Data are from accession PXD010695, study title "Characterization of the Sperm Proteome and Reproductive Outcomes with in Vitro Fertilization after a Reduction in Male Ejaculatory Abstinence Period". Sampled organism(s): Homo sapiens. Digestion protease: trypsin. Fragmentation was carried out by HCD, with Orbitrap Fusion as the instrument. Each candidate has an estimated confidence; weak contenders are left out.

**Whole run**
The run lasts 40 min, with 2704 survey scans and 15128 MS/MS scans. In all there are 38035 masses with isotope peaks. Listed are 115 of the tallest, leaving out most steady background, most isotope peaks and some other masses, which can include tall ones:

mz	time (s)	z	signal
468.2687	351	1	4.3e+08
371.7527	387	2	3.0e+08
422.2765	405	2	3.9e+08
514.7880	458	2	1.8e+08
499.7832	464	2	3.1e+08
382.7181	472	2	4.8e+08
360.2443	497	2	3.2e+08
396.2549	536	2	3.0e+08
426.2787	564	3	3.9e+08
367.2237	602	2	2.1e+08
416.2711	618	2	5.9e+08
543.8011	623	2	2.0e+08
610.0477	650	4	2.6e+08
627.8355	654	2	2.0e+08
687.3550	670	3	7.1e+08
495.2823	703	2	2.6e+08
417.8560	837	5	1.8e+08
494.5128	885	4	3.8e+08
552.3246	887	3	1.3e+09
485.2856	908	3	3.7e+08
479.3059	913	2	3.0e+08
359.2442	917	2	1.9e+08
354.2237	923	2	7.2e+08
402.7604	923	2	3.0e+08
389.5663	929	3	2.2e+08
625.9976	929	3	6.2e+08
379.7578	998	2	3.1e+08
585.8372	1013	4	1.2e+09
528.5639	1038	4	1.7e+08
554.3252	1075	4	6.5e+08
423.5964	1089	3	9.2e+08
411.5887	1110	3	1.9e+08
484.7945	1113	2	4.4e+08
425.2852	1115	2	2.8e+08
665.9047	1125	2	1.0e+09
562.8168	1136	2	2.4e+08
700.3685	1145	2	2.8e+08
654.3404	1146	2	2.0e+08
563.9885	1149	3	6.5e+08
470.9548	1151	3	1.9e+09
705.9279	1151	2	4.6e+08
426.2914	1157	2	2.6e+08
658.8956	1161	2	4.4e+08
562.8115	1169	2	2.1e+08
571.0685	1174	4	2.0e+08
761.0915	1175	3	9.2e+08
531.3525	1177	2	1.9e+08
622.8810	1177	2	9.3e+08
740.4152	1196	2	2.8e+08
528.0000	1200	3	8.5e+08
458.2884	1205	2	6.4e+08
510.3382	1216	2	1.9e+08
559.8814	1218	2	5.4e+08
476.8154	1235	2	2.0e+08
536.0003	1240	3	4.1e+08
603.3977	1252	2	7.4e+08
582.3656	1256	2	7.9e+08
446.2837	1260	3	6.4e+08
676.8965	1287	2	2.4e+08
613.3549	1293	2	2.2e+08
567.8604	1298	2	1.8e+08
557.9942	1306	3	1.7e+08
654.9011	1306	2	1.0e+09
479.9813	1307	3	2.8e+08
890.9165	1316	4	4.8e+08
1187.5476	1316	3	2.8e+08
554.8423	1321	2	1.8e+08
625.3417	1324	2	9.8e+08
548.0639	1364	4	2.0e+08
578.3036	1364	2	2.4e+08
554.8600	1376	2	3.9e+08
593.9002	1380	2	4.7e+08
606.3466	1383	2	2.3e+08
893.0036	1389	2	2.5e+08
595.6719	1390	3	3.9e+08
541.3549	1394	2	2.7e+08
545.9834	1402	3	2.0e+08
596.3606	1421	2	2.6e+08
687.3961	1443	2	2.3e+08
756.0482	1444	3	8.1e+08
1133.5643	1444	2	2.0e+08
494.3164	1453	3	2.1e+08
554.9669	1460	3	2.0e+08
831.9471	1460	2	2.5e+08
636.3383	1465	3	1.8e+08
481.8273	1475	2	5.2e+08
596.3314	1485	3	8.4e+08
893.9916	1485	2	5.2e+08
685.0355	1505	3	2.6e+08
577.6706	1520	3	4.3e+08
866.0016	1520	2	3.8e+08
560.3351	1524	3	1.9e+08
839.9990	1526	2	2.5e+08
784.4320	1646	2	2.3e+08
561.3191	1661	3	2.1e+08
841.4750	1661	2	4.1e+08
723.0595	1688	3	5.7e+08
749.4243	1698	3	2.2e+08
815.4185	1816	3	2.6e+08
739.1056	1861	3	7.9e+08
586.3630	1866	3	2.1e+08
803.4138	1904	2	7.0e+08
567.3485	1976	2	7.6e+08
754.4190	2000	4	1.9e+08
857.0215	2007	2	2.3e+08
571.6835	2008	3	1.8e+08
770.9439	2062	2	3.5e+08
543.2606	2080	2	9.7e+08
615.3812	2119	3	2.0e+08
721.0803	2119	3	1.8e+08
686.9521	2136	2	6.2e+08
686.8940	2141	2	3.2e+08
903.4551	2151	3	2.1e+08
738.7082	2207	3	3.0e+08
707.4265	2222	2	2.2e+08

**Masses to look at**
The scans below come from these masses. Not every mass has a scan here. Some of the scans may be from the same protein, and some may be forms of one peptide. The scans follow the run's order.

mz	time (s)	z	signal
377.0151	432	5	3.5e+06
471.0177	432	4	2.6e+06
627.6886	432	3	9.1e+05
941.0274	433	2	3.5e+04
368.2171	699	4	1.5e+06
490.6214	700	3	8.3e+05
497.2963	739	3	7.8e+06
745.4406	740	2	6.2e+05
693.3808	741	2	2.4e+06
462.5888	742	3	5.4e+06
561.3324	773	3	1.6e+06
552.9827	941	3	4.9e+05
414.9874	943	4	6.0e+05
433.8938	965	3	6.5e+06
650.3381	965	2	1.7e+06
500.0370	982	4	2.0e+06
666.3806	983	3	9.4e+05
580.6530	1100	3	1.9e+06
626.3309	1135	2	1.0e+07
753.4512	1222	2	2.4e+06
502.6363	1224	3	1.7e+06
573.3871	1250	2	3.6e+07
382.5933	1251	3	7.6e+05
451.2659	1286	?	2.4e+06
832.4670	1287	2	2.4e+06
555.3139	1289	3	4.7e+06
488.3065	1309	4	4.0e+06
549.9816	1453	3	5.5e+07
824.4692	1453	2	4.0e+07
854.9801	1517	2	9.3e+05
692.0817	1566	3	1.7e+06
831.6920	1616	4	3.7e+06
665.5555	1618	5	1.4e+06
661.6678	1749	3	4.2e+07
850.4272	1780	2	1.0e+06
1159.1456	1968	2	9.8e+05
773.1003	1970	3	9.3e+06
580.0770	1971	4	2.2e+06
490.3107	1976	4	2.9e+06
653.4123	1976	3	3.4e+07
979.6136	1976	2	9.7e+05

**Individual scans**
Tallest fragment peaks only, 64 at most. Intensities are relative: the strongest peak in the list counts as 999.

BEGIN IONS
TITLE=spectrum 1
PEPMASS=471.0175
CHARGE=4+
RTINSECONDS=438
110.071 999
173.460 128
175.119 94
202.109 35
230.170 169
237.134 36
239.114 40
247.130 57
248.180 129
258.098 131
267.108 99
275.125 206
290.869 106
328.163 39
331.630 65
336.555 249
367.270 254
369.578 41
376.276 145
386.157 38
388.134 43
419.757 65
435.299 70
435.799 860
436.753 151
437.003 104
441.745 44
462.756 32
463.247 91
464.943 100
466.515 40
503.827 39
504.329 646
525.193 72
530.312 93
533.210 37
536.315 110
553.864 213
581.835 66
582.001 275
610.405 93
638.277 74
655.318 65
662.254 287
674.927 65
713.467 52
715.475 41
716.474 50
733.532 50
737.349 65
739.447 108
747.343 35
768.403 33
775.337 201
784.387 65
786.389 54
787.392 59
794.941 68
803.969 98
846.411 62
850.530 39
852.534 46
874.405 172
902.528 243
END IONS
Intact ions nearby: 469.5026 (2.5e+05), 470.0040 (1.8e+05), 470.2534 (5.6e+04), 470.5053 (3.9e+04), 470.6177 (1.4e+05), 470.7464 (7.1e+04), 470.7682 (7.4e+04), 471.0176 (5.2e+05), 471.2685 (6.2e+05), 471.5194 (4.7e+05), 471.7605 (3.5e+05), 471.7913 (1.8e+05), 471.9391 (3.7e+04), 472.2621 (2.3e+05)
Peptide call: HHEEEIVHHK[+229.1629]K[+229.1629] (99%)
Matched peaks: 110.071 (Imm-H); 435.799 (y3 2+); 504.329 (y4 2+); 662.254 (b5); 582.001 (y10 3+); 367.270 (y2 2+); 336.555 (y4 3+); 553.864 (y5 2+); 275.125 (b2); 775.337 (b6); 874.405 (b7); 230.170 (tag ion); 436.753 (y10 4+); 376.276 (y1); 536.315 (y9 3+); 739.447 (y8 2+); 290.869 (y3 3+); 437.003 (y10 4+ 13C); 267.108 (b4 2+); 803.969 (y9 2+); 610.405 (y6 2+); 525.193 (int(HEEE)); 674.927 (y7 2+); 331.630 (b5 2+); 846.411 (a7); 247.130 (a2); 733.532 (y2); 388.134 (int(EEE)); 369.578 (y5 3+); 466.515 (precursor-H2O 4+); 386.157 (b3-H2O); 533.210 (b4); 237.134 (int(VH)); 747.343 (a6)

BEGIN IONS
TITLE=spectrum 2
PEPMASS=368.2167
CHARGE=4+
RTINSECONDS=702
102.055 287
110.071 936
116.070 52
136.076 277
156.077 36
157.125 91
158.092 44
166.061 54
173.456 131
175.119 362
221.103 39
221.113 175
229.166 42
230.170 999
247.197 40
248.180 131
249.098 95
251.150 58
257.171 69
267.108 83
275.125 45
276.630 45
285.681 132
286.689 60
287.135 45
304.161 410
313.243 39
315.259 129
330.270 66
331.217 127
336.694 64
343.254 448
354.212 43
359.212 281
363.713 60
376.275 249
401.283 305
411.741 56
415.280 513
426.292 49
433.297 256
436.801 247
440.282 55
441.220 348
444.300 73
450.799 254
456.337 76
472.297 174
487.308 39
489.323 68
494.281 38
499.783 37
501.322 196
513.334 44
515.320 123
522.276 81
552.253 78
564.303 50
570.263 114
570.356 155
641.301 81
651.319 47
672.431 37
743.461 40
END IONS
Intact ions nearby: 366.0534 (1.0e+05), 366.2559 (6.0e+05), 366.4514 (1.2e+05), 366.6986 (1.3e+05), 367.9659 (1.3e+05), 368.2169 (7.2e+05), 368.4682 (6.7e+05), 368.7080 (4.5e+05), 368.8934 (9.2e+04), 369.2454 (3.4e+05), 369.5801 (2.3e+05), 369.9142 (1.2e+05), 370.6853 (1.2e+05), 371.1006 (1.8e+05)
Peptide call: [+229.1629]-LEK[+229.1629]AEHER (99%)
Matched peaks: 230.170 (tag ion); 110.071 (Imm-H); 415.280 (b3 2+); 343.254 (b1); 304.161 (y2); 175.119 (y1); 441.220 (y3); 102.055 (Imm-E); 450.799 (b4 2+); 221.113 (y3 2+); 472.297 (b2); 315.259 (a1); 515.320 (b5 2+); 570.263 (y4); 249.098 (int(EH-H2O)); 267.108 (int(EH)); 641.301 (y5); 552.253 (y4-H2O); 444.300 (a2); 363.713 (precursor-H2O 4+); 564.303 (y7 2+); 276.630 (y4-H2O 2+); 287.135 (y2-NH3); 158.092 (y1-NH3); 487.308 (int(EK[+229.1629])); 499.783 (y6 2+)

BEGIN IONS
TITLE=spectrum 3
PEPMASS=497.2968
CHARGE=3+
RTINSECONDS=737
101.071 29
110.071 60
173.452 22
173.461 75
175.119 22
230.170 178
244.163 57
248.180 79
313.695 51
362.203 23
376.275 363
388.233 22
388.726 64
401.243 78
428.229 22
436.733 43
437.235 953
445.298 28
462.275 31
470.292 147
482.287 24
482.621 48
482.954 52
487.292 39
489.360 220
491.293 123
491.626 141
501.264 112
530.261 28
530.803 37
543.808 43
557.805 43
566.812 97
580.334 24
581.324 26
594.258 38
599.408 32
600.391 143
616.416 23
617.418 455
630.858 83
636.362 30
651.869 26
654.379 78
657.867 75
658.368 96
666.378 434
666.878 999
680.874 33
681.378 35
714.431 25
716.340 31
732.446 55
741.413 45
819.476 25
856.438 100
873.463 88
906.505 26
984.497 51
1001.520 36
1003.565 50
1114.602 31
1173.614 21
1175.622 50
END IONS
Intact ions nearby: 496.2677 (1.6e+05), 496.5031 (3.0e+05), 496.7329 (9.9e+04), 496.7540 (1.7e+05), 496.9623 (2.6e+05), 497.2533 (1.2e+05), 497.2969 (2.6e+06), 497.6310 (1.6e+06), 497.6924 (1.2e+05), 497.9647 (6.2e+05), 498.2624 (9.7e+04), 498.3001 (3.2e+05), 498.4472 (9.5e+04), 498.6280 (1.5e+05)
Peptide call: [+229.1629]-TRPSSDQLK[+229.1629] (99%)
Matched peaks: 437.235 (b6 2+); 617.418 (y3); 376.275 (y1); 489.360 (y2); 230.170 (tag ion); 470.292 (b2-NH3); 600.391 (y3-NH3); 491.626 (precursor-H2O 3+ 13C); 491.293 (precursor-H2O 3+); 501.264 (b7 2+); 856.438 (b6-NH3); 873.463 (b6); 654.379 (b4-NH3); 244.163 (b2 2+); 732.446 (y4); 984.497 (b7-NH3); 1003.565 (y7); 741.413 (b5-NH3); 557.805 (b8 2+); 1001.520 (b7); 599.408 (y3-H2O); 1114.602 (b8); 101.071 (Imm-Q); 906.505 (y6); 714.431 (y4-H2O); 819.476 (y5); 580.334 (y8 2+); 428.229 (b6-H2O 2+)

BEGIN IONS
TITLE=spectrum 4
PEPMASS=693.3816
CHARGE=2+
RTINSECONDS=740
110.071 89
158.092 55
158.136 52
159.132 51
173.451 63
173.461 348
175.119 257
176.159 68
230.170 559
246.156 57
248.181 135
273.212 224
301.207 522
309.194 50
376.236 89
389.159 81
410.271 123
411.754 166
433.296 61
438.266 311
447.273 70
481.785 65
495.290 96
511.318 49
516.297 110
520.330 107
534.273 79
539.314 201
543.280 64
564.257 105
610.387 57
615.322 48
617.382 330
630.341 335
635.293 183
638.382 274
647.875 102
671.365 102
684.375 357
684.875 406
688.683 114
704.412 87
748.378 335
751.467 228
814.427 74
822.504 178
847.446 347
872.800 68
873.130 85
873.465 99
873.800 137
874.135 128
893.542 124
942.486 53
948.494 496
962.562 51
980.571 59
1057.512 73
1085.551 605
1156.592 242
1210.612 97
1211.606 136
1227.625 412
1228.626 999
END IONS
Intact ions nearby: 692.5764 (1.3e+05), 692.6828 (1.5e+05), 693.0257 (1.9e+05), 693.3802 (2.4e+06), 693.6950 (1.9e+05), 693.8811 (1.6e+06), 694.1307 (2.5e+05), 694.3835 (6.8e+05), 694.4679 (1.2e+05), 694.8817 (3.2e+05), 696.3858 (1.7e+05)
Peptide call: [+229.1629]-AHTVLAASC[+57.0215]AR (99%)
Matched peaks: 1085.551 (y10); 230.170 (tag ion); 301.207 (b1); 948.494 (y9); 684.875 (precursor-H2O 2+ 13C); 684.375 (precursor-H2O 2+); 847.446 (y8); 748.378 (y7); 438.266 (b2); 638.382 (b4); 175.119 (y1); 751.467 (b5); 273.212 (a1); 539.314 (b3); 635.293 (y6); 822.504 (b6); 411.754 (b6 2+); 893.542 (b7); 410.271 (a2); 564.257 (y5); 376.236 (b5 2+); 110.071 (Imm-H); 389.159 (y3-NH3); 534.273 (y10-H2O 2+); 447.273 (b7 2+); 481.785 (b8-H2O 2+); 543.280 (y10 2+); 980.571 (b8); 246.156 (y2); 610.387 (a4); 158.092 (y1-NH3); 962.562 (b8-H2O); 511.318 (a3)

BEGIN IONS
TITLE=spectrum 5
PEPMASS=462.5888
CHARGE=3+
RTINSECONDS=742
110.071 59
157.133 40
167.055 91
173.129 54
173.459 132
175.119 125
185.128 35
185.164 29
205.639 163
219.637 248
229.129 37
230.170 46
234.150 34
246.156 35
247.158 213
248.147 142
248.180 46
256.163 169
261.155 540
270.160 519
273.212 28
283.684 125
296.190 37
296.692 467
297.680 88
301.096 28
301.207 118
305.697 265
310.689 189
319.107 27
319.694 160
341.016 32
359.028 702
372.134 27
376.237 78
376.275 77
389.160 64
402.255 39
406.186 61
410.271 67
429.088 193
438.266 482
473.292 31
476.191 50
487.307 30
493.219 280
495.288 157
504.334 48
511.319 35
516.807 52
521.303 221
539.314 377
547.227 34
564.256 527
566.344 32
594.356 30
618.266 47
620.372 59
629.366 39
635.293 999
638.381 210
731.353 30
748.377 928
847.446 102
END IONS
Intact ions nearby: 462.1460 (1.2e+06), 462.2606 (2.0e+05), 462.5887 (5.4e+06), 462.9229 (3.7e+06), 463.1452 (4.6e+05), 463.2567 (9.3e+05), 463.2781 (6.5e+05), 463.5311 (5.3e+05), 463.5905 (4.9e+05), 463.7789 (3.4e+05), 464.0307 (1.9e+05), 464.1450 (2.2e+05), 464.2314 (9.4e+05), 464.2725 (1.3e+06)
Same neutral mass as scan 4, in a different charge state and at about the same time. Shared peaks include scan 4's b4, b5 2+, y1, y2, y5, y6, y7 and y8.
Peptide call: [+229.1629]-AHTVLAASC[+57.0215]AR (99%)
Matched peaks: 635.293 (y6); 748.377 (y7); 261.155 (b3-H2O 2+); 564.256 (y5); 270.160 (b3 2+); 438.266 (b2); 539.314 (b3); 493.219 (y4); 219.637 (b2 2+); 521.303 (b3-H2O); 638.381 (b4); 310.689 (b4-H2O 2+); 256.163 (int(LAA)); 319.694 (b4 2+); 175.119 (y1); 301.207 (b1); 847.446 (y8); 376.237 (b5 2+); 410.271 (a2); 389.160 (y3-NH3); 406.186 (y3); 620.372 (b4-H2O); 110.071 (Imm-H); 476.191 (y4-NH3); 618.266 (y6-NH3); 230.170 (tag ion); 157.133 (int(LA-CO)); 229.129 (y2-NH3); 511.319 (a3); 246.156 (y2); 185.128 (int(LA)); 547.227 (y5-NH3); 731.353 (y7-NH3); 273.212 (a1); 301.096 (int(ASC[+57.0215]-H2O)); 319.107 (int(ASC[+57.0215]))

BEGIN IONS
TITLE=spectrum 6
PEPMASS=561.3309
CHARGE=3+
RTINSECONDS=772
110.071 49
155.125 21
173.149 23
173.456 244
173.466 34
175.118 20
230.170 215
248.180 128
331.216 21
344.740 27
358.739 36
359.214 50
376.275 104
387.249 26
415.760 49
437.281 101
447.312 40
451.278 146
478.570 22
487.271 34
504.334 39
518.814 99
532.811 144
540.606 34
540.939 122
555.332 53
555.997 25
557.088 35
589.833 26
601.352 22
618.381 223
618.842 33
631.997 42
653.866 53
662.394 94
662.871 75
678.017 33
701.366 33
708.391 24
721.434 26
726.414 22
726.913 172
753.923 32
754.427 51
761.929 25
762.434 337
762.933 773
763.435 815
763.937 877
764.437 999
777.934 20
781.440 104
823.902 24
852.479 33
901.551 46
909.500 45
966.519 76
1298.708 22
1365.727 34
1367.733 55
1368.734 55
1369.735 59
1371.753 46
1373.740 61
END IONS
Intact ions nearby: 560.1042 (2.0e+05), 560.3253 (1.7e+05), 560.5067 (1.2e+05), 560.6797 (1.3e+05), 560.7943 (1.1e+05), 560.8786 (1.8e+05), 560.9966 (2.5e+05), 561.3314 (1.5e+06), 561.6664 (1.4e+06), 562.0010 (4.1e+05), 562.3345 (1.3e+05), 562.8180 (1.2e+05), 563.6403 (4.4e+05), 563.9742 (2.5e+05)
Peptide call: [+229.1629]-EK[+229.1629]GGAYGGGAK[+229.1629] (99%)
Matched peaks: 618.381 (y5); 230.170 (tag ion); 451.278 (b5 2+); 532.811 (b6 2+); 781.440 (y6); 376.275 (y1); 662.394 (y10 2+); 966.519 (y9); 555.332 (precursor-H2O 3+); 653.866 (b10 2+); 359.214 (b1); 415.760 (b4 2+); 901.551 (b5); 909.500 (y8); 447.312 (y2); 504.334 (y3); 358.739 (b2 2+); 852.479 (y7); 589.833 (b8 2+); 387.249 (b3 2+); 601.352 (y5-NH3); 331.216 (a1)

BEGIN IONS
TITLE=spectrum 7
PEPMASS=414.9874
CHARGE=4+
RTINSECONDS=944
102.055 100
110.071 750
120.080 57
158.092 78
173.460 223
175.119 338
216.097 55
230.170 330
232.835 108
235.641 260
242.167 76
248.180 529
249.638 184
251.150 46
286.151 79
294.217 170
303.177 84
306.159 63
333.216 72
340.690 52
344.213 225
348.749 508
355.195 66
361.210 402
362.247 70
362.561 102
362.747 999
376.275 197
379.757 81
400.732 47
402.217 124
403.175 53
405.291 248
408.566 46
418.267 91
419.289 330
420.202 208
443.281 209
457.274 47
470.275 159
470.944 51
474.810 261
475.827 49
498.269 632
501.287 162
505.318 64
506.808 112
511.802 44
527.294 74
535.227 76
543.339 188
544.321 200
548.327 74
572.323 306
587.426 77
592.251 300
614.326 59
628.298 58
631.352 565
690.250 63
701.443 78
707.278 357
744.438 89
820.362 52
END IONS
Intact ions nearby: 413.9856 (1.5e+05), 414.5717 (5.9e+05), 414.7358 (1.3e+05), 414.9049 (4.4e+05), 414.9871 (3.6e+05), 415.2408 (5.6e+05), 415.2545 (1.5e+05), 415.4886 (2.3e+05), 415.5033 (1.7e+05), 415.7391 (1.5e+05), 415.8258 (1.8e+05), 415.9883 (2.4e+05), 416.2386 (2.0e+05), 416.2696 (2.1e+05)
Peptide call: [+229.1629]-K[+229.1629]HLLN[+0.9840]GDNMR (99%)
Matched peaks: 362.747 (b2 2+); 110.071 (Imm-H); 707.278 (y6); 175.119 (y1); 230.170 (tag ion); 419.289 (b3 2+); 592.251 (y5); 420.202 (y3); 294.217 (b1 2+); 158.092 (y1-NH3); 587.426 (b1); 242.167 (b2 3+); 535.227 (y4); 306.159 (y2); 690.250 (y6-NH3); 403.175 (y3-NH3); 820.362 (y7); 475.827 (b4 2+)

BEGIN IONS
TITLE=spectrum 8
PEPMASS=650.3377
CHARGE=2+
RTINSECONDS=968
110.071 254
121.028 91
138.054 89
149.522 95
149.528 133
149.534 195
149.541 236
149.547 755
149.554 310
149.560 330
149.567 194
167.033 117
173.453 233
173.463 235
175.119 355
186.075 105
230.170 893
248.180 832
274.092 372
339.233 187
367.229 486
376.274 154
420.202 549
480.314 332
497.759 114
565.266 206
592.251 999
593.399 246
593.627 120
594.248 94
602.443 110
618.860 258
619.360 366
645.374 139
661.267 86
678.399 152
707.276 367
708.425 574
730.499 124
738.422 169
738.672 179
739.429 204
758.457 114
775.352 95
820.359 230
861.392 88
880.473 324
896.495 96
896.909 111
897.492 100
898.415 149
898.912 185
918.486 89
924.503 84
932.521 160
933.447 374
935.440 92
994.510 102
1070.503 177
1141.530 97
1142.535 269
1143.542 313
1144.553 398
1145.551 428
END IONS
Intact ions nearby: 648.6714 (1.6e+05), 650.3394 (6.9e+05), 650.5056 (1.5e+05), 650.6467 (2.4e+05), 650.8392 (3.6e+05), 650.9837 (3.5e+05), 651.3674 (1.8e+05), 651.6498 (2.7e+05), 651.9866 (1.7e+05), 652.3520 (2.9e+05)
Relative to scan 7, this peptide measures about 357.26 Da lighter. The peaks in common include scan 7's y1, y3, y5, y6 and y7.
Peptide call: [+229.1629]-HLLN[+0.9840]GDNMR (99%)
Matched peaks: 592.251 (y5); 230.170 (tag ion); 708.425 (b4); 420.202 (y3); 367.229 (b1); 933.447 (y8); 707.276 (y6); 175.119 (y1); 480.314 (b2); 880.473 (b6); 110.071 (Imm-H); 593.399 (b3); 820.359 (y7); 339.233 (a1); 497.759 (b7 2+); 994.510 (b7)

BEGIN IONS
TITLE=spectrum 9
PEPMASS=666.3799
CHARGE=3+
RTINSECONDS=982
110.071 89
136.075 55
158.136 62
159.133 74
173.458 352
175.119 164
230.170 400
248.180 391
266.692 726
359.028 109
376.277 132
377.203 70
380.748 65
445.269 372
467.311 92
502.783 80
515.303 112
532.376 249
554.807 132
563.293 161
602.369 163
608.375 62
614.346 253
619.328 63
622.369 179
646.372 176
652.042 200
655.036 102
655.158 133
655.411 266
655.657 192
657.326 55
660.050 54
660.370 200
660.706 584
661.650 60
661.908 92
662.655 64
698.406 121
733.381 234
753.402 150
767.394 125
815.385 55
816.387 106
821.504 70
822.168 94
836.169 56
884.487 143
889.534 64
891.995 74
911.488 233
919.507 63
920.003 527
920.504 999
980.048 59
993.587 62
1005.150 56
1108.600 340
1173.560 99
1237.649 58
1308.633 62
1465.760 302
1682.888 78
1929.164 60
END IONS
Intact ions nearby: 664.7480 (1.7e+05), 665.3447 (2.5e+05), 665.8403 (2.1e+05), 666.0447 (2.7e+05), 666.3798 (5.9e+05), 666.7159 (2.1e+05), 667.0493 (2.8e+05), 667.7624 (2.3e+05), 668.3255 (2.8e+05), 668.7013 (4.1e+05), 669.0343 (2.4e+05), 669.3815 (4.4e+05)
Peptide call: [+229.1629]-NK[+229.1629]YEDEIN[+0.9840]K[+229.1629]R (95%)
Matched peaks: 266.692 (y2 2+); 660.706 (precursor-NH3 3+); 230.170 (tag ion); 445.269 (y5 2+); 1108.600 (b5); 1465.760 (b8); 532.376 (y2); 733.381 (b8 2+); 660.370 (precursor-H2O 3+); 175.119 (y1); 554.807 (b5 2+); 502.783 (y6 2+); 380.748 (y4 2+); 889.534 (y5); 619.328 (b6 2+); 993.587 (b4); 1237.649 (b6); 136.075 (Imm-Y)

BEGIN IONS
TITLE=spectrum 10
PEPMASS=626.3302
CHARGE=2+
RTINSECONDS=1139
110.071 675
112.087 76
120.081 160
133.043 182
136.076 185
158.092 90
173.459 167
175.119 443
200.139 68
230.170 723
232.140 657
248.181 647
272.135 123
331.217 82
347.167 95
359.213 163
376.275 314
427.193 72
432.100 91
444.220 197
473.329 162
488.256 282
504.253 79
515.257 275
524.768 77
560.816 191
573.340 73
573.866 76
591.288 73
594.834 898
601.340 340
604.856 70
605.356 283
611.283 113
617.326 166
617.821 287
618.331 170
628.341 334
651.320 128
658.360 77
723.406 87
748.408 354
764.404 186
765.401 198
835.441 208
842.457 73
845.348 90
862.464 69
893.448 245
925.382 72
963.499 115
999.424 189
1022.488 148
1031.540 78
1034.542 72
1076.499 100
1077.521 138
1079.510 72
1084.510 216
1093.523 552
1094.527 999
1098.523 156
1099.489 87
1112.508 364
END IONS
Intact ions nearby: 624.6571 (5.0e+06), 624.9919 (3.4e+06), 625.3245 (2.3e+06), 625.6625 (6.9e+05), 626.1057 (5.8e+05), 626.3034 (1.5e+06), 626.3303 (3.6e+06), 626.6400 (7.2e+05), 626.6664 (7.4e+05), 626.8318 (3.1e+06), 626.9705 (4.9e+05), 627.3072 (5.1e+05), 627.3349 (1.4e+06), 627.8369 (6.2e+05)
Peptide call: [+229.1629]-EEIFSQNR (99%)
Matched peaks: 230.170 (tag ion); 175.119 (y1); 748.408 (b4); 601.340 (b3); 617.821 (precursor-NH3 2+); 488.256 (b2); 893.448 (y7); 835.441 (b5); 764.404 (y6); 617.326 (precursor-H2O 2+); 359.213 (b1); 120.081 (Imm-F); 651.320 (y5); 272.135 (y2-NH3); 963.499 (b6); 158.092 (y1-NH3); 331.217 (a1); 504.253 (y4); 112.087 (Imm-R-NH3); 573.340 (a3)

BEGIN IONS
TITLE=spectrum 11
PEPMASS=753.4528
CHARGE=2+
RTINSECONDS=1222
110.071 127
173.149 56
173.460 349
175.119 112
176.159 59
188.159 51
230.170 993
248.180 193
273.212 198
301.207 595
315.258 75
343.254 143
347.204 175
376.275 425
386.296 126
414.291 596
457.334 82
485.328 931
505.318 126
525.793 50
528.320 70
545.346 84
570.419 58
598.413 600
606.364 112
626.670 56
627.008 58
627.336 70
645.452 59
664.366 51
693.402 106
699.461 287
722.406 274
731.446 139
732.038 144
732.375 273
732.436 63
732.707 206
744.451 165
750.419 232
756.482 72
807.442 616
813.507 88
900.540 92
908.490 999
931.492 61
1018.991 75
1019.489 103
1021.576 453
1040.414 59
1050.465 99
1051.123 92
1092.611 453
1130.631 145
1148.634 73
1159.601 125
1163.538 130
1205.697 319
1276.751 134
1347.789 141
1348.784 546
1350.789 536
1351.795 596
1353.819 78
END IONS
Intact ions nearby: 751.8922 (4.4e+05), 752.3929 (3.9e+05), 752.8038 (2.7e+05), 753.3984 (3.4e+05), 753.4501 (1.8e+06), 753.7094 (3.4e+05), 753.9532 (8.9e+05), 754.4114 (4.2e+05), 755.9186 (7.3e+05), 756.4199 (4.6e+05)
Peptide call: [+229.1629]-ALAITGGSTEK[+229.1629] (99%)
Matched peaks: 908.490 (y7); 230.170 (tag ion); 485.328 (b3); 807.442 (y6); 598.413 (b4); 414.291 (b2); 301.207 (b1); 1021.576 (y8); 1092.611 (y9); 376.275 (y1); 1205.697 (y10); 699.461 (b5); 750.419 (y5); 273.212 (a1); 744.451 (precursor-H2O 2+); 1130.631 (b10); 386.296 (a2); 505.318 (y2); 606.364 (y3); 693.402 (y4); 900.540 (b8); 813.507 (b7); 457.334 (a3); 756.482 (b6); 570.419 (a4)

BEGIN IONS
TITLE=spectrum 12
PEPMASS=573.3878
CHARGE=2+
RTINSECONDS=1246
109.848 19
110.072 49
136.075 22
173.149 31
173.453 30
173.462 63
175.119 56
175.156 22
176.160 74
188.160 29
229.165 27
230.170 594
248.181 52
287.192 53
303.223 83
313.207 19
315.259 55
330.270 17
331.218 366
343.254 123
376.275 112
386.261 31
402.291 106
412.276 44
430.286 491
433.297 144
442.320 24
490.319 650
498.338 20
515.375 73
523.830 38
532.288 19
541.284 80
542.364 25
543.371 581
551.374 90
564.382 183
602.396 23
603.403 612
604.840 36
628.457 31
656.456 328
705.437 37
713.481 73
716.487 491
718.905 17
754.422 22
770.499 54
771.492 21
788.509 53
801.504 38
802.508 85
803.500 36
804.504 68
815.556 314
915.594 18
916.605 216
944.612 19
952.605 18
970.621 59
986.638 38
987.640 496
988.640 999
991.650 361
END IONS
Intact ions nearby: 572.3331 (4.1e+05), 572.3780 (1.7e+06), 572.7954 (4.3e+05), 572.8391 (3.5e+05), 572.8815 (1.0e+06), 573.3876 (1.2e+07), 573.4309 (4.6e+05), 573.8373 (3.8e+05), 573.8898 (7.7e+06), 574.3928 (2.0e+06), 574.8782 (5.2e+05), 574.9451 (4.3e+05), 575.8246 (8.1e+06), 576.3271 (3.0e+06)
Peptide call: [+229.1629]-TVIIGGK[+229.1629] (98%)
Matched peaks: 490.319 (y3); 603.403 (y4); 230.170 (tag ion); 543.371 (b3); 430.286 (b2); 716.487 (y5); 331.218 (b1); 656.456 (b4); 815.556 (y6); 564.382 (precursor-H2O 2+); 433.297 (y2); 376.275 (y1); 402.291 (a2); 303.223 (a1); 515.375 (a3); 713.481 (b5); 770.499 (b6); 412.276 (b2-H2O); 628.457 (a4)

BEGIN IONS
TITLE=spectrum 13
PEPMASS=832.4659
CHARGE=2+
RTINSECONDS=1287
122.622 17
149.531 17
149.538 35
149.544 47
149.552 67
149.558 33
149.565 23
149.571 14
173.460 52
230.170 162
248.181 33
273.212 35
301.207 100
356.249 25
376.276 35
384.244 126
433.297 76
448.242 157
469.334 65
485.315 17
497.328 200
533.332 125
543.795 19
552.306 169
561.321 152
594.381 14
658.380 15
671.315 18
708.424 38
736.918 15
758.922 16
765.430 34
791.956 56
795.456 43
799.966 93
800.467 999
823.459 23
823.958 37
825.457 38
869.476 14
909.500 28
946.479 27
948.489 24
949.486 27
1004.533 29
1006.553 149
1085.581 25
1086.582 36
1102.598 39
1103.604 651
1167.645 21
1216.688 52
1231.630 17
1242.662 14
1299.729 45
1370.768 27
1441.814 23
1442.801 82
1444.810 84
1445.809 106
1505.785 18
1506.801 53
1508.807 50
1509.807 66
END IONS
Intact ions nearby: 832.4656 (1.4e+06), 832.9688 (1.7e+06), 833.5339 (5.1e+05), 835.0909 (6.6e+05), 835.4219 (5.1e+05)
Peptide call: [+229.1629]-AM[+15.9949]LPPNSFQGK[+229.1629] (99%)
Matched peaks: 800.467 (precursor-CH4SO 2+); 1103.604 (y8); 497.328 (b3-CH4SO); 552.306 (y8 2+); 230.170 (tag ion); 448.242 (b2); 561.321 (b3); 1006.553 (y7); 384.244 (b2-CH4SO); 533.332 (a3); 301.207 (b1); 433.297 (y2); 1216.688 (y9); 1299.729 (y10-CH4SO); 795.456 (y5); 708.424 (y4); 823.958 (precursor-NH3 2+); 1086.582 (y8-NH3); 376.276 (y1); 273.212 (a1); 909.500 (y6); 823.459 (precursor-H2O 2+); 543.795 (y8-NH3 2+); 671.315 (int(PPNSFQ)); 1231.630 (b9); 658.380 (b4); 594.381 (b4-CH4SO); 869.476 (b6)

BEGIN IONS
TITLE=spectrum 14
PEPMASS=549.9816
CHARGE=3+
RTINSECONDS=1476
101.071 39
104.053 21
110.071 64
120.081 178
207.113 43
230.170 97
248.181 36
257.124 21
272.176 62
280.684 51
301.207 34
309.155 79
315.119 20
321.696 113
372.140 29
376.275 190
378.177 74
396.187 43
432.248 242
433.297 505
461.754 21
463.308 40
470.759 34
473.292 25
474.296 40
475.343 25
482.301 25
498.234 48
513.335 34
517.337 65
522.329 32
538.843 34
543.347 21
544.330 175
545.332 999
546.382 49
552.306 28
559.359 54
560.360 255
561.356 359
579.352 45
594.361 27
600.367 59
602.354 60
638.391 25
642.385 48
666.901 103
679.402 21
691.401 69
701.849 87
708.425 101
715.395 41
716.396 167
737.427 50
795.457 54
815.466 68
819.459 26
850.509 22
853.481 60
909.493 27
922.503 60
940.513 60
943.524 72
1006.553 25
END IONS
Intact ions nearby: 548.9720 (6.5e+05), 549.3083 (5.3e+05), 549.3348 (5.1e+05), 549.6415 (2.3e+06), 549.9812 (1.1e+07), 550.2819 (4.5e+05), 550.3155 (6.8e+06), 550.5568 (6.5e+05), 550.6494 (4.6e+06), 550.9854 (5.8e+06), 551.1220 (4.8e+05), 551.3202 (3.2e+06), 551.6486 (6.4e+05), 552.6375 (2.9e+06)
Against scan 13, this peptide measures about 15.99 Da lighter. Shared peaks include scan 13's b1, y1, y2, y4, y5, y6, y7 and y8 2+. Shifted by that mass: scan 13's b2 to 432.248, b3 to 545.332, b4 to 642.385, b6 to 853.481.
Peptide call: [+229.1629]-AMLPPNSFQGK[+229.1629] (99%)
Matched peaks: 545.332 (b3); 433.297 (y2); 561.356 (y3); 432.248 (b2); 376.275 (y1); 120.081 (Imm-F); 544.330 (y3-NH3); 708.425 (y4); 230.170 (tag ion); 309.155 (int(PPN)); 691.401 (y4-NH3); 517.337 (a3); 922.503 (b7-H2O); 853.481 (b6); 940.513 (b7); 795.457 (y5); 642.385 (b4); 396.187 (int(PPNS)); 101.071 (Imm-Q); 301.207 (b1); 552.306 (y8 2+); 909.493 (y6); 1006.553 (y7); 543.347 (y3-H2O); 104.053 (Imm-M)

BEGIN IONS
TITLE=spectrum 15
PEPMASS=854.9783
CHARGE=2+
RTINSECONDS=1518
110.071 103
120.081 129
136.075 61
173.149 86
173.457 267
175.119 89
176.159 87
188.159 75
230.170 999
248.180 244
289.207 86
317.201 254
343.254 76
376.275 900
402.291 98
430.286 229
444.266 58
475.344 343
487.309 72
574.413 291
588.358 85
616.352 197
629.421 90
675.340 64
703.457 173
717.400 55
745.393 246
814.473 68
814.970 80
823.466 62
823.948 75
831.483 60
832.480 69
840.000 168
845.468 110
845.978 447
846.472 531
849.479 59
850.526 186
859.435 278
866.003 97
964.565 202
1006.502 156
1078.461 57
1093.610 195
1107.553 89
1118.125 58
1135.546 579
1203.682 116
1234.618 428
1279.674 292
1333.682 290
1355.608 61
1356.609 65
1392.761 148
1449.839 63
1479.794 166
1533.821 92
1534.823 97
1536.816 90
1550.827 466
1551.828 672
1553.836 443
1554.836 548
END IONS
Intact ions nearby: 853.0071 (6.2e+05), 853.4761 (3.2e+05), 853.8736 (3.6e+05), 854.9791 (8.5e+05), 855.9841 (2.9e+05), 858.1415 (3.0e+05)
Peptide call: [+229.1629]-SLGEENFEVVK[+229.1629] (99%)
Matched peaks: 230.170 (tag ion); 376.275 (y1); 1135.546 (b8); 846.472 (precursor-NH3 2+); 845.978 (precursor-H2O 2+); 1234.618 (b9); 475.344 (y2); 1279.674 (y9); 574.413 (y3); 1333.682 (b10); 859.435 (b6); 317.201 (b1); 745.393 (b5); 430.286 (b2); 964.565 (y6); 616.352 (b4); 1093.610 (y7); 850.526 (y5); 703.457 (y4); 1006.502 (b7); 1392.761 (y10); 120.081 (Imm-F); 402.291 (a2); 1107.553 (a8); 289.207 (a1); 588.358 (a4); 487.309 (b3); 717.400 (a5)

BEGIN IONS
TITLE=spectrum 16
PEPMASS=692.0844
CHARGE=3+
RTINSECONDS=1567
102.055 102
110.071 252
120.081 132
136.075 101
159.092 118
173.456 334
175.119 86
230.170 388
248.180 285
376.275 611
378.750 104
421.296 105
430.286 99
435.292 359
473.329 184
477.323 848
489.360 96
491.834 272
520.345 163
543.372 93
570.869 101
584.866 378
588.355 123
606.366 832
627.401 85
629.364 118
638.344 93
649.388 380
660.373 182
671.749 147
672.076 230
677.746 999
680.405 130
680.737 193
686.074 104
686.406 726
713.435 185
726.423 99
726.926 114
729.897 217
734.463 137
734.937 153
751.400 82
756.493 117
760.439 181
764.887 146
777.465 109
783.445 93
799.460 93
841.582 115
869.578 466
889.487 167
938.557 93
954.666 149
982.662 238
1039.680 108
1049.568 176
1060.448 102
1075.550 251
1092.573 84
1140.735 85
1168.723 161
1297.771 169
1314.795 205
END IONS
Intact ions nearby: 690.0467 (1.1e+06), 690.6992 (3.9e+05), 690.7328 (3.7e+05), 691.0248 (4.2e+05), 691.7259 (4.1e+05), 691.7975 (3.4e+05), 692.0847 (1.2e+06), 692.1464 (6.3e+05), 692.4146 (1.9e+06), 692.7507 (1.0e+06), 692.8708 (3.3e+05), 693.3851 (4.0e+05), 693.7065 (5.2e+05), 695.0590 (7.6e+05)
Peptide call: [+229.1629]-LAVSRIITWTTEPK[+229.1629] as its M+1 isotope (25%); or anything else (75%)
Matched peaks: 686.406 (precursor-NH3 3+ 13C); 376.275 (y1); 869.578 (b6); 230.170 (tag ion); 435.292 (b6 2+); 491.834 (b7 2+); 982.662 (b7); 473.329 (y2); 954.666 (a7); 159.092 (Imm-W); 756.493 (b5); 841.582 (a6); 378.750 (b5 2+); 686.074 (precursor-NH3 3+); 102.055 (Imm-E)

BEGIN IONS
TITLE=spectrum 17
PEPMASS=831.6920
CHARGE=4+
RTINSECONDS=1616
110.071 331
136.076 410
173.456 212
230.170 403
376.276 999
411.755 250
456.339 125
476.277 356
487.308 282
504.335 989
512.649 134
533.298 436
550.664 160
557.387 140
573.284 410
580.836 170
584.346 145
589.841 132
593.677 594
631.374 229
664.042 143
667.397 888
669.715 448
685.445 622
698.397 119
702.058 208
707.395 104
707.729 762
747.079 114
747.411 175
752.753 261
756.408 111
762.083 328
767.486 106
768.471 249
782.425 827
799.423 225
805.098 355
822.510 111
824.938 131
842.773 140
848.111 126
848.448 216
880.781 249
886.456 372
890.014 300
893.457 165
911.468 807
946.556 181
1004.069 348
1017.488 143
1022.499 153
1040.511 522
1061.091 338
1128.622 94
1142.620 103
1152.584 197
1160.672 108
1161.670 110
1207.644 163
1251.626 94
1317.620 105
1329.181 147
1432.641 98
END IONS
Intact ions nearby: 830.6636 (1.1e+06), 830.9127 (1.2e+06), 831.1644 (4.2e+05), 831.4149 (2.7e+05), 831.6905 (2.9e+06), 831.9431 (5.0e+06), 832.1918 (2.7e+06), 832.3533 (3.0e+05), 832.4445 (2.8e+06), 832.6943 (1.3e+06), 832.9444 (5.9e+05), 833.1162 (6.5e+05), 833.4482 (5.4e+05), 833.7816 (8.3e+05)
Peptide call: [+229.1629]-LLTQHENIK[+229.1629]NEIDNYEEDYQK[+229.1629] (99%)
Matched peaks: 376.276 (y1); 504.335 (y2); 667.397 (y3); 782.425 (y4); 911.468 (y5); 707.729 (b14 3+); 685.445 (b4); 593.677 (b11 3+); 1040.511 (y6); 669.715 (b13 3+); 533.298 (b7 2+); 136.076 (Imm-Y); 230.170 (tag ion); 886.456 (b18 3+); 476.277 (b6 2+); 805.098 (b16 3+); 1004.069 (b13 2+); 1061.091 (b14 2+); 110.071 (Imm-H); 762.083 (b15 3+); 890.014 (b11 2+); 487.308 (y2-NH3); 411.755 (b5 2+); 768.471 (b9 2+); 631.374 (b12 3+); 848.448 (b17 3+ 13C); 946.556 (b12 2+); 580.836 (b8-H2O 2+); 893.457 (y5-H2O); 550.664 (b10 3+); 1022.499 (y6-H2O); 1329.181 (b18 2+); 557.387 (b3); 512.649 (b9 3+); 589.841 (b8 2+); 848.111 (b17 3+); 456.339 (b2); 822.510 (b5); 1161.670 (b8-H2O 13C); 1160.672 (b8-H2O); 1317.620 (y8); 1142.620 (b15 2+); 1432.641 (y9); 1251.626 (y16 2+)

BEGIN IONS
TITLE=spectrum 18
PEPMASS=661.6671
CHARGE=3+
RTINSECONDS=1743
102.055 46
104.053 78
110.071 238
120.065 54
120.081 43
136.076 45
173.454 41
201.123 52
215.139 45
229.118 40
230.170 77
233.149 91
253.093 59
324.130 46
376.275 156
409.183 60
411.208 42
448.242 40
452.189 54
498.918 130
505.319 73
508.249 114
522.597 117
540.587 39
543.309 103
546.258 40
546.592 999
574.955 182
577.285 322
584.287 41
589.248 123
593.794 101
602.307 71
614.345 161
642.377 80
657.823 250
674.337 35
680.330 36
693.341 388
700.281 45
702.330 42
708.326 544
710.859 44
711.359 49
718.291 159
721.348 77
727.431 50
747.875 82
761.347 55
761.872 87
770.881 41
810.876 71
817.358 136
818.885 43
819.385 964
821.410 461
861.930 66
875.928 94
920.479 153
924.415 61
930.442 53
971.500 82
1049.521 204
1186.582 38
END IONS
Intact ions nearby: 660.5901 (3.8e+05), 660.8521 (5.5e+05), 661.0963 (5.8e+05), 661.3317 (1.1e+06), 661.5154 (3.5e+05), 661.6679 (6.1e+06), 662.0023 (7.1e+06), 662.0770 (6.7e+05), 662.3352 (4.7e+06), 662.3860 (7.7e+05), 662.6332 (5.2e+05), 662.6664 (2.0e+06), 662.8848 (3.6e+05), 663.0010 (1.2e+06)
Peptide call: [+229.1629]-SMEMLVEHQAHDILT (99%)
Matched peaks: 819.385 (b12 2+); 708.326 (b4); 821.410 (b5); 693.341 (b10 2+); 577.285 (b3); 657.823 (b9 2+); 110.071 (Imm-H); 1049.521 (b7); 920.479 (b6); 593.794 (b8 2+); 875.928 (b13 2+); 233.149 (y2); 761.872 (b11 2+); 104.053 (Imm-M); 230.170 (tag ion); 810.876 (b12-NH3 2+); 253.093 (int(HD)); 452.189 (int(QAHD)); 120.065 (y1); 201.123 (int(VE-CO)); 102.055 (y1-H2O); 324.130 (int(AHD)); 215.139 (y2-H2O); 448.242 (b2); 229.118 (int(VE)); 1186.582 (b8); 680.330 (a4)

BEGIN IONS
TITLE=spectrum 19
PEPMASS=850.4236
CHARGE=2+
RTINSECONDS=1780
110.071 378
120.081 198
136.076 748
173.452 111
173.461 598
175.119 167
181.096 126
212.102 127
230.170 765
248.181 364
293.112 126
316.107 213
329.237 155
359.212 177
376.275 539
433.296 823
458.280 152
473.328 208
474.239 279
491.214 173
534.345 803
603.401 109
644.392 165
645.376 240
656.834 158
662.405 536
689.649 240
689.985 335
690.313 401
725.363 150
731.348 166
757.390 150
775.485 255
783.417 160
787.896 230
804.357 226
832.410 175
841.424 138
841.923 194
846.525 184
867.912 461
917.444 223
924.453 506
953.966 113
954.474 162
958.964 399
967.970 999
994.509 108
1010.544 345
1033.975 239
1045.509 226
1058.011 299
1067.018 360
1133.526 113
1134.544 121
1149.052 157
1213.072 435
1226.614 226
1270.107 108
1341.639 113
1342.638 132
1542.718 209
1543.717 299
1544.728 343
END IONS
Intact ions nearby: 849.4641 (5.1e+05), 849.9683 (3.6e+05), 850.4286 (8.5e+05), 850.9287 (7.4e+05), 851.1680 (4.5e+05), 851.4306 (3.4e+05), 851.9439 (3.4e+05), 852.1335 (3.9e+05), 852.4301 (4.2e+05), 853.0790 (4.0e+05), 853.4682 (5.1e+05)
Peptide call: [+229.1629]-EDTN[+0.9840]NLFSVQFR (90%)
Matched peaks: 230.170 (tag ion); 690.313 (b4); 1010.544 (y8); 474.239 (b2); 804.357 (b5); 1226.614 (y10); 917.444 (b6); 120.081 (Imm-F); 841.923 (precursor-H2O 2+ 13C); 359.212 (b1); 175.119 (y1); 783.417 (y6); 841.424 (precursor-H2O 2+); 1342.638 (y11 13C); 1133.526 (b8-H2O); 1341.639 (y11)

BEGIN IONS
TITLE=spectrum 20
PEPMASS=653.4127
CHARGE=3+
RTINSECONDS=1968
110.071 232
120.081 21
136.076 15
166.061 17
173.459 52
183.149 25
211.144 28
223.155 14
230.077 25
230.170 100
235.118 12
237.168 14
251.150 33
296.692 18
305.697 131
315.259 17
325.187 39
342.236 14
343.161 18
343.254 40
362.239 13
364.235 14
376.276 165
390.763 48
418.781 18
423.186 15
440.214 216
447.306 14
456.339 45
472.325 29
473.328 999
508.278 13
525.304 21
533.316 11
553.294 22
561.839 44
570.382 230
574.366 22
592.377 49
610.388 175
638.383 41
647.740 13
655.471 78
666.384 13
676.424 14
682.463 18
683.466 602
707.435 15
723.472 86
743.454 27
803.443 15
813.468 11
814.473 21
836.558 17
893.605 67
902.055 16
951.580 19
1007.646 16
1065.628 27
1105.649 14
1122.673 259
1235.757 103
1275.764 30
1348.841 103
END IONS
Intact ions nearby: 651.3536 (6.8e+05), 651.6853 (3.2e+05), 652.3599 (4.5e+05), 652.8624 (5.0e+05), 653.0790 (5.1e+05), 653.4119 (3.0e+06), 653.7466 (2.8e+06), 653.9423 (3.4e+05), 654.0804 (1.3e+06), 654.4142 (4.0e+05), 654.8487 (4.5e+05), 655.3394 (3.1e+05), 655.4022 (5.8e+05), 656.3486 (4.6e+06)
Peptide call: [+229.1629]-LLNIPINDIIHPK[+229.1629] (99%)
Matched peaks: 473.328 (y2); 683.466 (b4); 1122.673 (b8); 110.071 (Imm-H); 570.382 (b3); 440.214 (int(PIND)); 610.388 (y3); 376.276 (y1); 305.697 (y3 2+); 1235.757 (b9); 1348.841 (b10); 230.170 (tag ion); 723.472 (y4); 655.471 (a4); 893.605 (b6); 592.377 (y3-H2O); 456.339 (b2); 638.383 (y9 2+); 343.254 (b1); 325.187 (int(NIP)); 251.150 (int(IH)); 1275.764 (y9); 211.144 (int(IP)); 743.454 (b11 2+); 1065.628 (y7); 230.077 (int(ND)); 183.149 (int(IP-CO)); 951.580 (y6); 418.781 (y5 2+); 343.161 (int(IND)); 836.558 (y5); 315.259 (a1); 1007.646 (b7); 223.155 (int(IH-CO)); 237.168 (y2 2+); 1105.649 (b8-NH3); 364.235 (int(IIH)); 647.740 (precursor-NH3 3+); 666.384 (int(PINDII)); 362.239 (y4 2+); 235.118 (int(HP)); 533.316 (y7 2+)

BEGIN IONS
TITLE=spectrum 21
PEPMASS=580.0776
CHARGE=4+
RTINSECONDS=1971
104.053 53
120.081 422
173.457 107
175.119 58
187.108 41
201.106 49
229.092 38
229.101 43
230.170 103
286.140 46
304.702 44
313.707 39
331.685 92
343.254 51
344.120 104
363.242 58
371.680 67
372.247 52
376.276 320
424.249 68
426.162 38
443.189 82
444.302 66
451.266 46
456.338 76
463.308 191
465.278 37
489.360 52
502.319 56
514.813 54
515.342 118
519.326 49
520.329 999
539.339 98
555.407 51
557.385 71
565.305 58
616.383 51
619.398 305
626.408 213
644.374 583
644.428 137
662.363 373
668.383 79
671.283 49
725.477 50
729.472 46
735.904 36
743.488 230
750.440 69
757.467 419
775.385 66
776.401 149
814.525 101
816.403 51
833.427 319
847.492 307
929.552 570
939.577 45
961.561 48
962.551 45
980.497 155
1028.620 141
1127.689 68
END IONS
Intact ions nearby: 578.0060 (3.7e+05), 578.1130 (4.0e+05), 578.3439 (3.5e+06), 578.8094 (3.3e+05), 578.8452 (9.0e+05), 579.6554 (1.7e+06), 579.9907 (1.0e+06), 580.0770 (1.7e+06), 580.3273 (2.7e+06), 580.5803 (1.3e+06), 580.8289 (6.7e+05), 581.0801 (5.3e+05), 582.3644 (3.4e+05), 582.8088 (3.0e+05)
Peptide call: [+229.1629]-LITSVADVVNNDPMVGSK[+229.1629] (99%)
Matched peaks: 520.329 (y3); 929.552 (b7); 376.276 (y1); 847.492 (y6); 619.398 (y4); 743.488 (b5); 626.408 (b4-H2O); 463.308 (y2); 1028.620 (b8); 344.120 (int(NND)); 230.170 (tag ion); 814.525 (b6); 443.189 (int(VNND)); 456.338 (b2); 557.385 (b3); 750.440 (y5); 1127.689 (b9); 424.249 (y6 2+); 502.319 (y3-H2O); 104.053 (Imm-M); 343.254 (b1); 725.477 (b5-H2O); 201.106 (int(PM-CO)); 286.140 (int(VAD)); 229.101 (int(PM)); 187.108 (int(SV)); 229.092 (int(NN))
Another precursor seems to contribute: [+229.1629]-TIAEIFGNPNYLR [z=3] - 175.119 (y1); 444.302 (b2); 451.266 (y3); 515.342 (b3); 662.363 (y5); 757.467 (b5); 776.401 (y6); 833.427 (y7); 961.561 (b7); 980.497 (y8)

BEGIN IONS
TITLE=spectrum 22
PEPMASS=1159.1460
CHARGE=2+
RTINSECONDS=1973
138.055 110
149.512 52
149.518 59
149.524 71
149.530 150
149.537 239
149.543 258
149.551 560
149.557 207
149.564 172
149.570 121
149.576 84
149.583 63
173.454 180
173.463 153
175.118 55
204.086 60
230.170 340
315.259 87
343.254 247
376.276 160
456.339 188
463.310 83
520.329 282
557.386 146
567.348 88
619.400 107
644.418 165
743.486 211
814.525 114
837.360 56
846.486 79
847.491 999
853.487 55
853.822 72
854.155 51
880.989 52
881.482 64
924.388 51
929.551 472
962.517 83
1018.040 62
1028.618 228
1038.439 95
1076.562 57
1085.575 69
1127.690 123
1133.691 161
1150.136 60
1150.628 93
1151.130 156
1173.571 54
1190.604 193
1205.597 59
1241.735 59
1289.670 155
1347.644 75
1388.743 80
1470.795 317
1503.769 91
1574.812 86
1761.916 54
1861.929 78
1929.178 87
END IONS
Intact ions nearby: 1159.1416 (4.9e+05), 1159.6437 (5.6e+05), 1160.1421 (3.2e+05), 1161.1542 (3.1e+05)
The same neutral mass as scan 21, in a different charge state and at about the same time. Recurring here: that scan's b7, b8, b9, y1, y2, y3, y4 and y6.
Peptide call: [+229.1629]-LITSVADVVNNDPMVGSK[+229.1629] (99%)
Matched peaks: 847.491 (y6); 929.551 (b7); 230.170 (tag ion); 1470.795 (b12); 520.329 (y3); 343.254 (b1); 1028.618 (b8); 743.486 (b5); 1190.604 (y9); 456.339 (b2); 644.418 (b4); 376.276 (y1); 1151.130 (precursor-NH3 2+ 13C); 1289.670 (y10); 557.386 (b3); 1127.690 (b9); 814.525 (b6); 619.400 (y4); 1150.628 (precursor-NH3 2+); 1503.769 (y12); 315.259 (a1); 1574.812 (y13); 962.517 (y7); 463.310 (y2); 1388.743 (y11); 1150.136 (precursor-H2O 2+); 1241.735 (b10); 1076.562 (y8); 1173.571 (y9-NH3)

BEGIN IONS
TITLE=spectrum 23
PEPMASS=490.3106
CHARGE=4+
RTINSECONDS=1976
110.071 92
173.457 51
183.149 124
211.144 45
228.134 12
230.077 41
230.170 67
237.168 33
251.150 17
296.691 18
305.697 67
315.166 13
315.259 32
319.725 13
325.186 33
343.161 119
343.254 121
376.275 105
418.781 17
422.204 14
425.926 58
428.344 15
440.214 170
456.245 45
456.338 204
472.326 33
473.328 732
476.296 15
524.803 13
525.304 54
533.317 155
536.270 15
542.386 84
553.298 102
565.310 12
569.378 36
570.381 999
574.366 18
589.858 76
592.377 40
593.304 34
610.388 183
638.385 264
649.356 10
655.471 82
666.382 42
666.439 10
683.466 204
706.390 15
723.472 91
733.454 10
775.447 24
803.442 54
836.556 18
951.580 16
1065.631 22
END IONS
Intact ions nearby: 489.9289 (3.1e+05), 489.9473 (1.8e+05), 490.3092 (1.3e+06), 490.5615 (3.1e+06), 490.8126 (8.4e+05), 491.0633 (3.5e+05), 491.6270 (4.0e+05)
Same neutral mass as scan 20, in a different charge state and at about the same time. Recurring here: scan 20's y3 2+, y4, y5, y5 2+, y6, y7, y7 2+ and y9 2+.
Peptide call: [+229.1629]-LLNIPINDIIHPK[+229.1629] (99%)
Matched peaks: 570.381 (b3); 473.328 (y2); 638.385 (y9 2+); 456.338 (b2); 683.466 (b4); 610.388 (y3); 440.214 (int(PIND)); 533.317 (y7 2+); 183.149 (int(IP-CO)); 343.254 (b1); 343.161 (int(IND)); 376.275 (y1); 553.298 (int(PINDI)); 110.071 (Imm-H); 723.472 (y4); 542.386 (a3); 655.471 (a4); 589.858 (y8 2+); 230.170 (tag ion); 305.697 (y3 2+); 425.926 (y9 3+); 211.144 (int(IP)); 456.245 (int(INDI)); 666.382 (int(PINDII)); 230.077 (int(ND)); 592.377 (y3-H2O); 325.186 (int(NIP)); 237.168 (y2 2+); 315.259 (a1); 1065.631 (y7); 836.556 (y5); 251.150 (int(IH)); 418.781 (y5 2+); 951.580 (y6); 476.296 (y6 2+); 428.344 (a2); 524.803 (y7-NH3 2+); 228.134 (int(LN)); 666.439 (b4-NH3)

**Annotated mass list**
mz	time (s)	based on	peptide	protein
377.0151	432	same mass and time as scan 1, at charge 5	HHEEEIVHHK[+229.1629]K[+229.1629]	ATP5IF1
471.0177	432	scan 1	HHEEEIVHHK[+229.1629]K[+229.1629]	ATP5IF1
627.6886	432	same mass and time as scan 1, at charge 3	HHEEEIVHHK[+229.1629]K[+229.1629]	ATP5IF1
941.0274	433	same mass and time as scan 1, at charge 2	HHEEEIVHHK[+229.1629]K[+229.1629]	ATP5IF1
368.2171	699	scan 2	[+229.1629]-LEK[+229.1629]AEHER	SPTBN1 (or a close relative)
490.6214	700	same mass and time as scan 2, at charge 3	[+229.1629]-LEK[+229.1629]AEHER	SPTBN1 (or a close relative)
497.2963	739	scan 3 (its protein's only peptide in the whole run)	[+229.1629]-TRPSSDQLK[+229.1629]	SPART (rests on one peptide)
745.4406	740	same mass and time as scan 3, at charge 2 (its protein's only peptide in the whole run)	[+229.1629]-TRPSSDQLK[+229.1629]	SPART (rests on one peptide)
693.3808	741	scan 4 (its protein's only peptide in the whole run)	[+229.1629]-AHTVLAASC[+57.0215]AR	THEM6 (rests on one peptide)
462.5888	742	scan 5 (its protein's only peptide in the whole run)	[+229.1629]-AHTVLAASC[+57.0215]AR	THEM6 (rests on one peptide)
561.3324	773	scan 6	[+229.1629]-EK[+229.1629]GGAYGGGAK[+229.1629]	PITRM1
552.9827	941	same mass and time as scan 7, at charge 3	[+229.1629]-K[+229.1629]HLLN[+0.9840]GDNMR	PITRM1
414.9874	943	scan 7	[+229.1629]-K[+229.1629]HLLN[+0.9840]GDNMR	PITRM1
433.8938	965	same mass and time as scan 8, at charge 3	[+229.1629]-HLLN[+0.9840]GDNMR	PITRM1
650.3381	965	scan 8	[+229.1629]-HLLN[+0.9840]GDNMR	PITRM1
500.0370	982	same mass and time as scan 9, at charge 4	[+229.1629]-NK[+229.1629]YEDEIN[+0.9840]K[+229.1629]R	KRT1 (or a close relative), a contaminant
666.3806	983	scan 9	[+229.1629]-NK[+229.1629]YEDEIN[+0.9840]K[+229.1629]R	KRT1 (or a close relative), a contaminant
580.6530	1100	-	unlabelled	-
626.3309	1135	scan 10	[+229.1629]-EEIFSQNR	MYH14
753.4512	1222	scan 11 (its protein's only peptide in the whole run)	[+229.1629]-ALAITGGSTEK[+229.1629]	IQCA1 (rests on one peptide)
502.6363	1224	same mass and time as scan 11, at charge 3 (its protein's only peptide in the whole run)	[+229.1629]-ALAITGGSTEK[+229.1629]	IQCA1 (rests on one peptide)
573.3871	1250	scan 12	[+229.1629]-TVIIGGK[+229.1629]	PYGL (or a close relative)
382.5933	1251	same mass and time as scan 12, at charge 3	[+229.1629]-TVIIGGK[+229.1629]	PYGL (or a close relative)
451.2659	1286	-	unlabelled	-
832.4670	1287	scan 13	[+229.1629]-AM[+15.9949]LPPNSFQGK[+229.1629]	DECR1
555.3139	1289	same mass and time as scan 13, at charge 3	[+229.1629]-AM[+15.9949]LPPNSFQGK[+229.1629]	DECR1
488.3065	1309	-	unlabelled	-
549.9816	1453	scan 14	[+229.1629]-AMLPPNSFQGK[+229.1629]	DECR1
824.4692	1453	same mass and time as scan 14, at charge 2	[+229.1629]-AMLPPNSFQGK[+229.1629]	DECR1
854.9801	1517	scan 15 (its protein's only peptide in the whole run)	[+229.1629]-SLGEENFEVVK[+229.1629]	MATN2 (rests on one peptide)
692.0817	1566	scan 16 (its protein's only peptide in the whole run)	[+229.1629]-LAVSRIITWTTEPK[+229.1629] as its M+1 isotope (only a guess)	CLASP1, if the peptide is right (rests on one peptide)
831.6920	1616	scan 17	[+229.1629]-LLTQHENIK[+229.1629]NEIDNYEEDYQK[+229.1629]	SPTBN1
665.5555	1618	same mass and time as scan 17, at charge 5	[+229.1629]-LLTQHENIK[+229.1629]NEIDNYEEDYQK[+229.1629]	SPTBN1
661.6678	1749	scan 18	[+229.1629]-SMEMLVEHQAHDILT	PSMD13
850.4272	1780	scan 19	[+229.1629]-EDTN[+0.9840]NLFSVQFR	PITRM1
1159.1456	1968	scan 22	[+229.1629]-LITSVADVVNNDPMVGSK[+229.1629]	PYGL
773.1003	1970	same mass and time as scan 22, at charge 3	[+229.1629]-LITSVADVVNNDPMVGSK[+229.1629]	PYGL
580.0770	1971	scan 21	[+229.1629]-LITSVADVVNNDPMVGSK[+229.1629]	PYGL
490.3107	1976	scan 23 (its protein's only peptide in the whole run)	[+229.1629]-LLNIPINDIIHPK[+229.1629]	DNAJB13 (rests on one peptide)
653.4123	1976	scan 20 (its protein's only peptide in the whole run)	[+229.1629]-LLNIPINDIIHPK[+229.1629]	DNAJB13 (rests on one peptide)
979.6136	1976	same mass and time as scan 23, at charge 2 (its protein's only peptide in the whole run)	[+229.1629]-LLNIPINDIIHPK[+229.1629]	DNAJB13 (rests on one peptide)

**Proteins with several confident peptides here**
- Scans 2 and 17: 2 peptides of Spectrin beta chain, non-erythrocytic 1 (SPTBN1, Q01082). These scans cover residues 399-406 and 1100-1120 of its 2364 residues. 1 of the peptides could also come from a close relative.
- Scans 6, 7, 8 and 19: 4 peptides of Presequence protease, mitochondrial (PITRM1, Q5JRX3). These scans cover residues 82-93, 770-779 and 901-911 of its 1037 residues.
- Scans 12, 21 and 22: 2 peptides of Glycogen phosphorylase, liver form (PYGL, P06737). These scans cover residues 603-609 and 623-640 of its 847 residues. 1 of the peptides could also come from a close relative.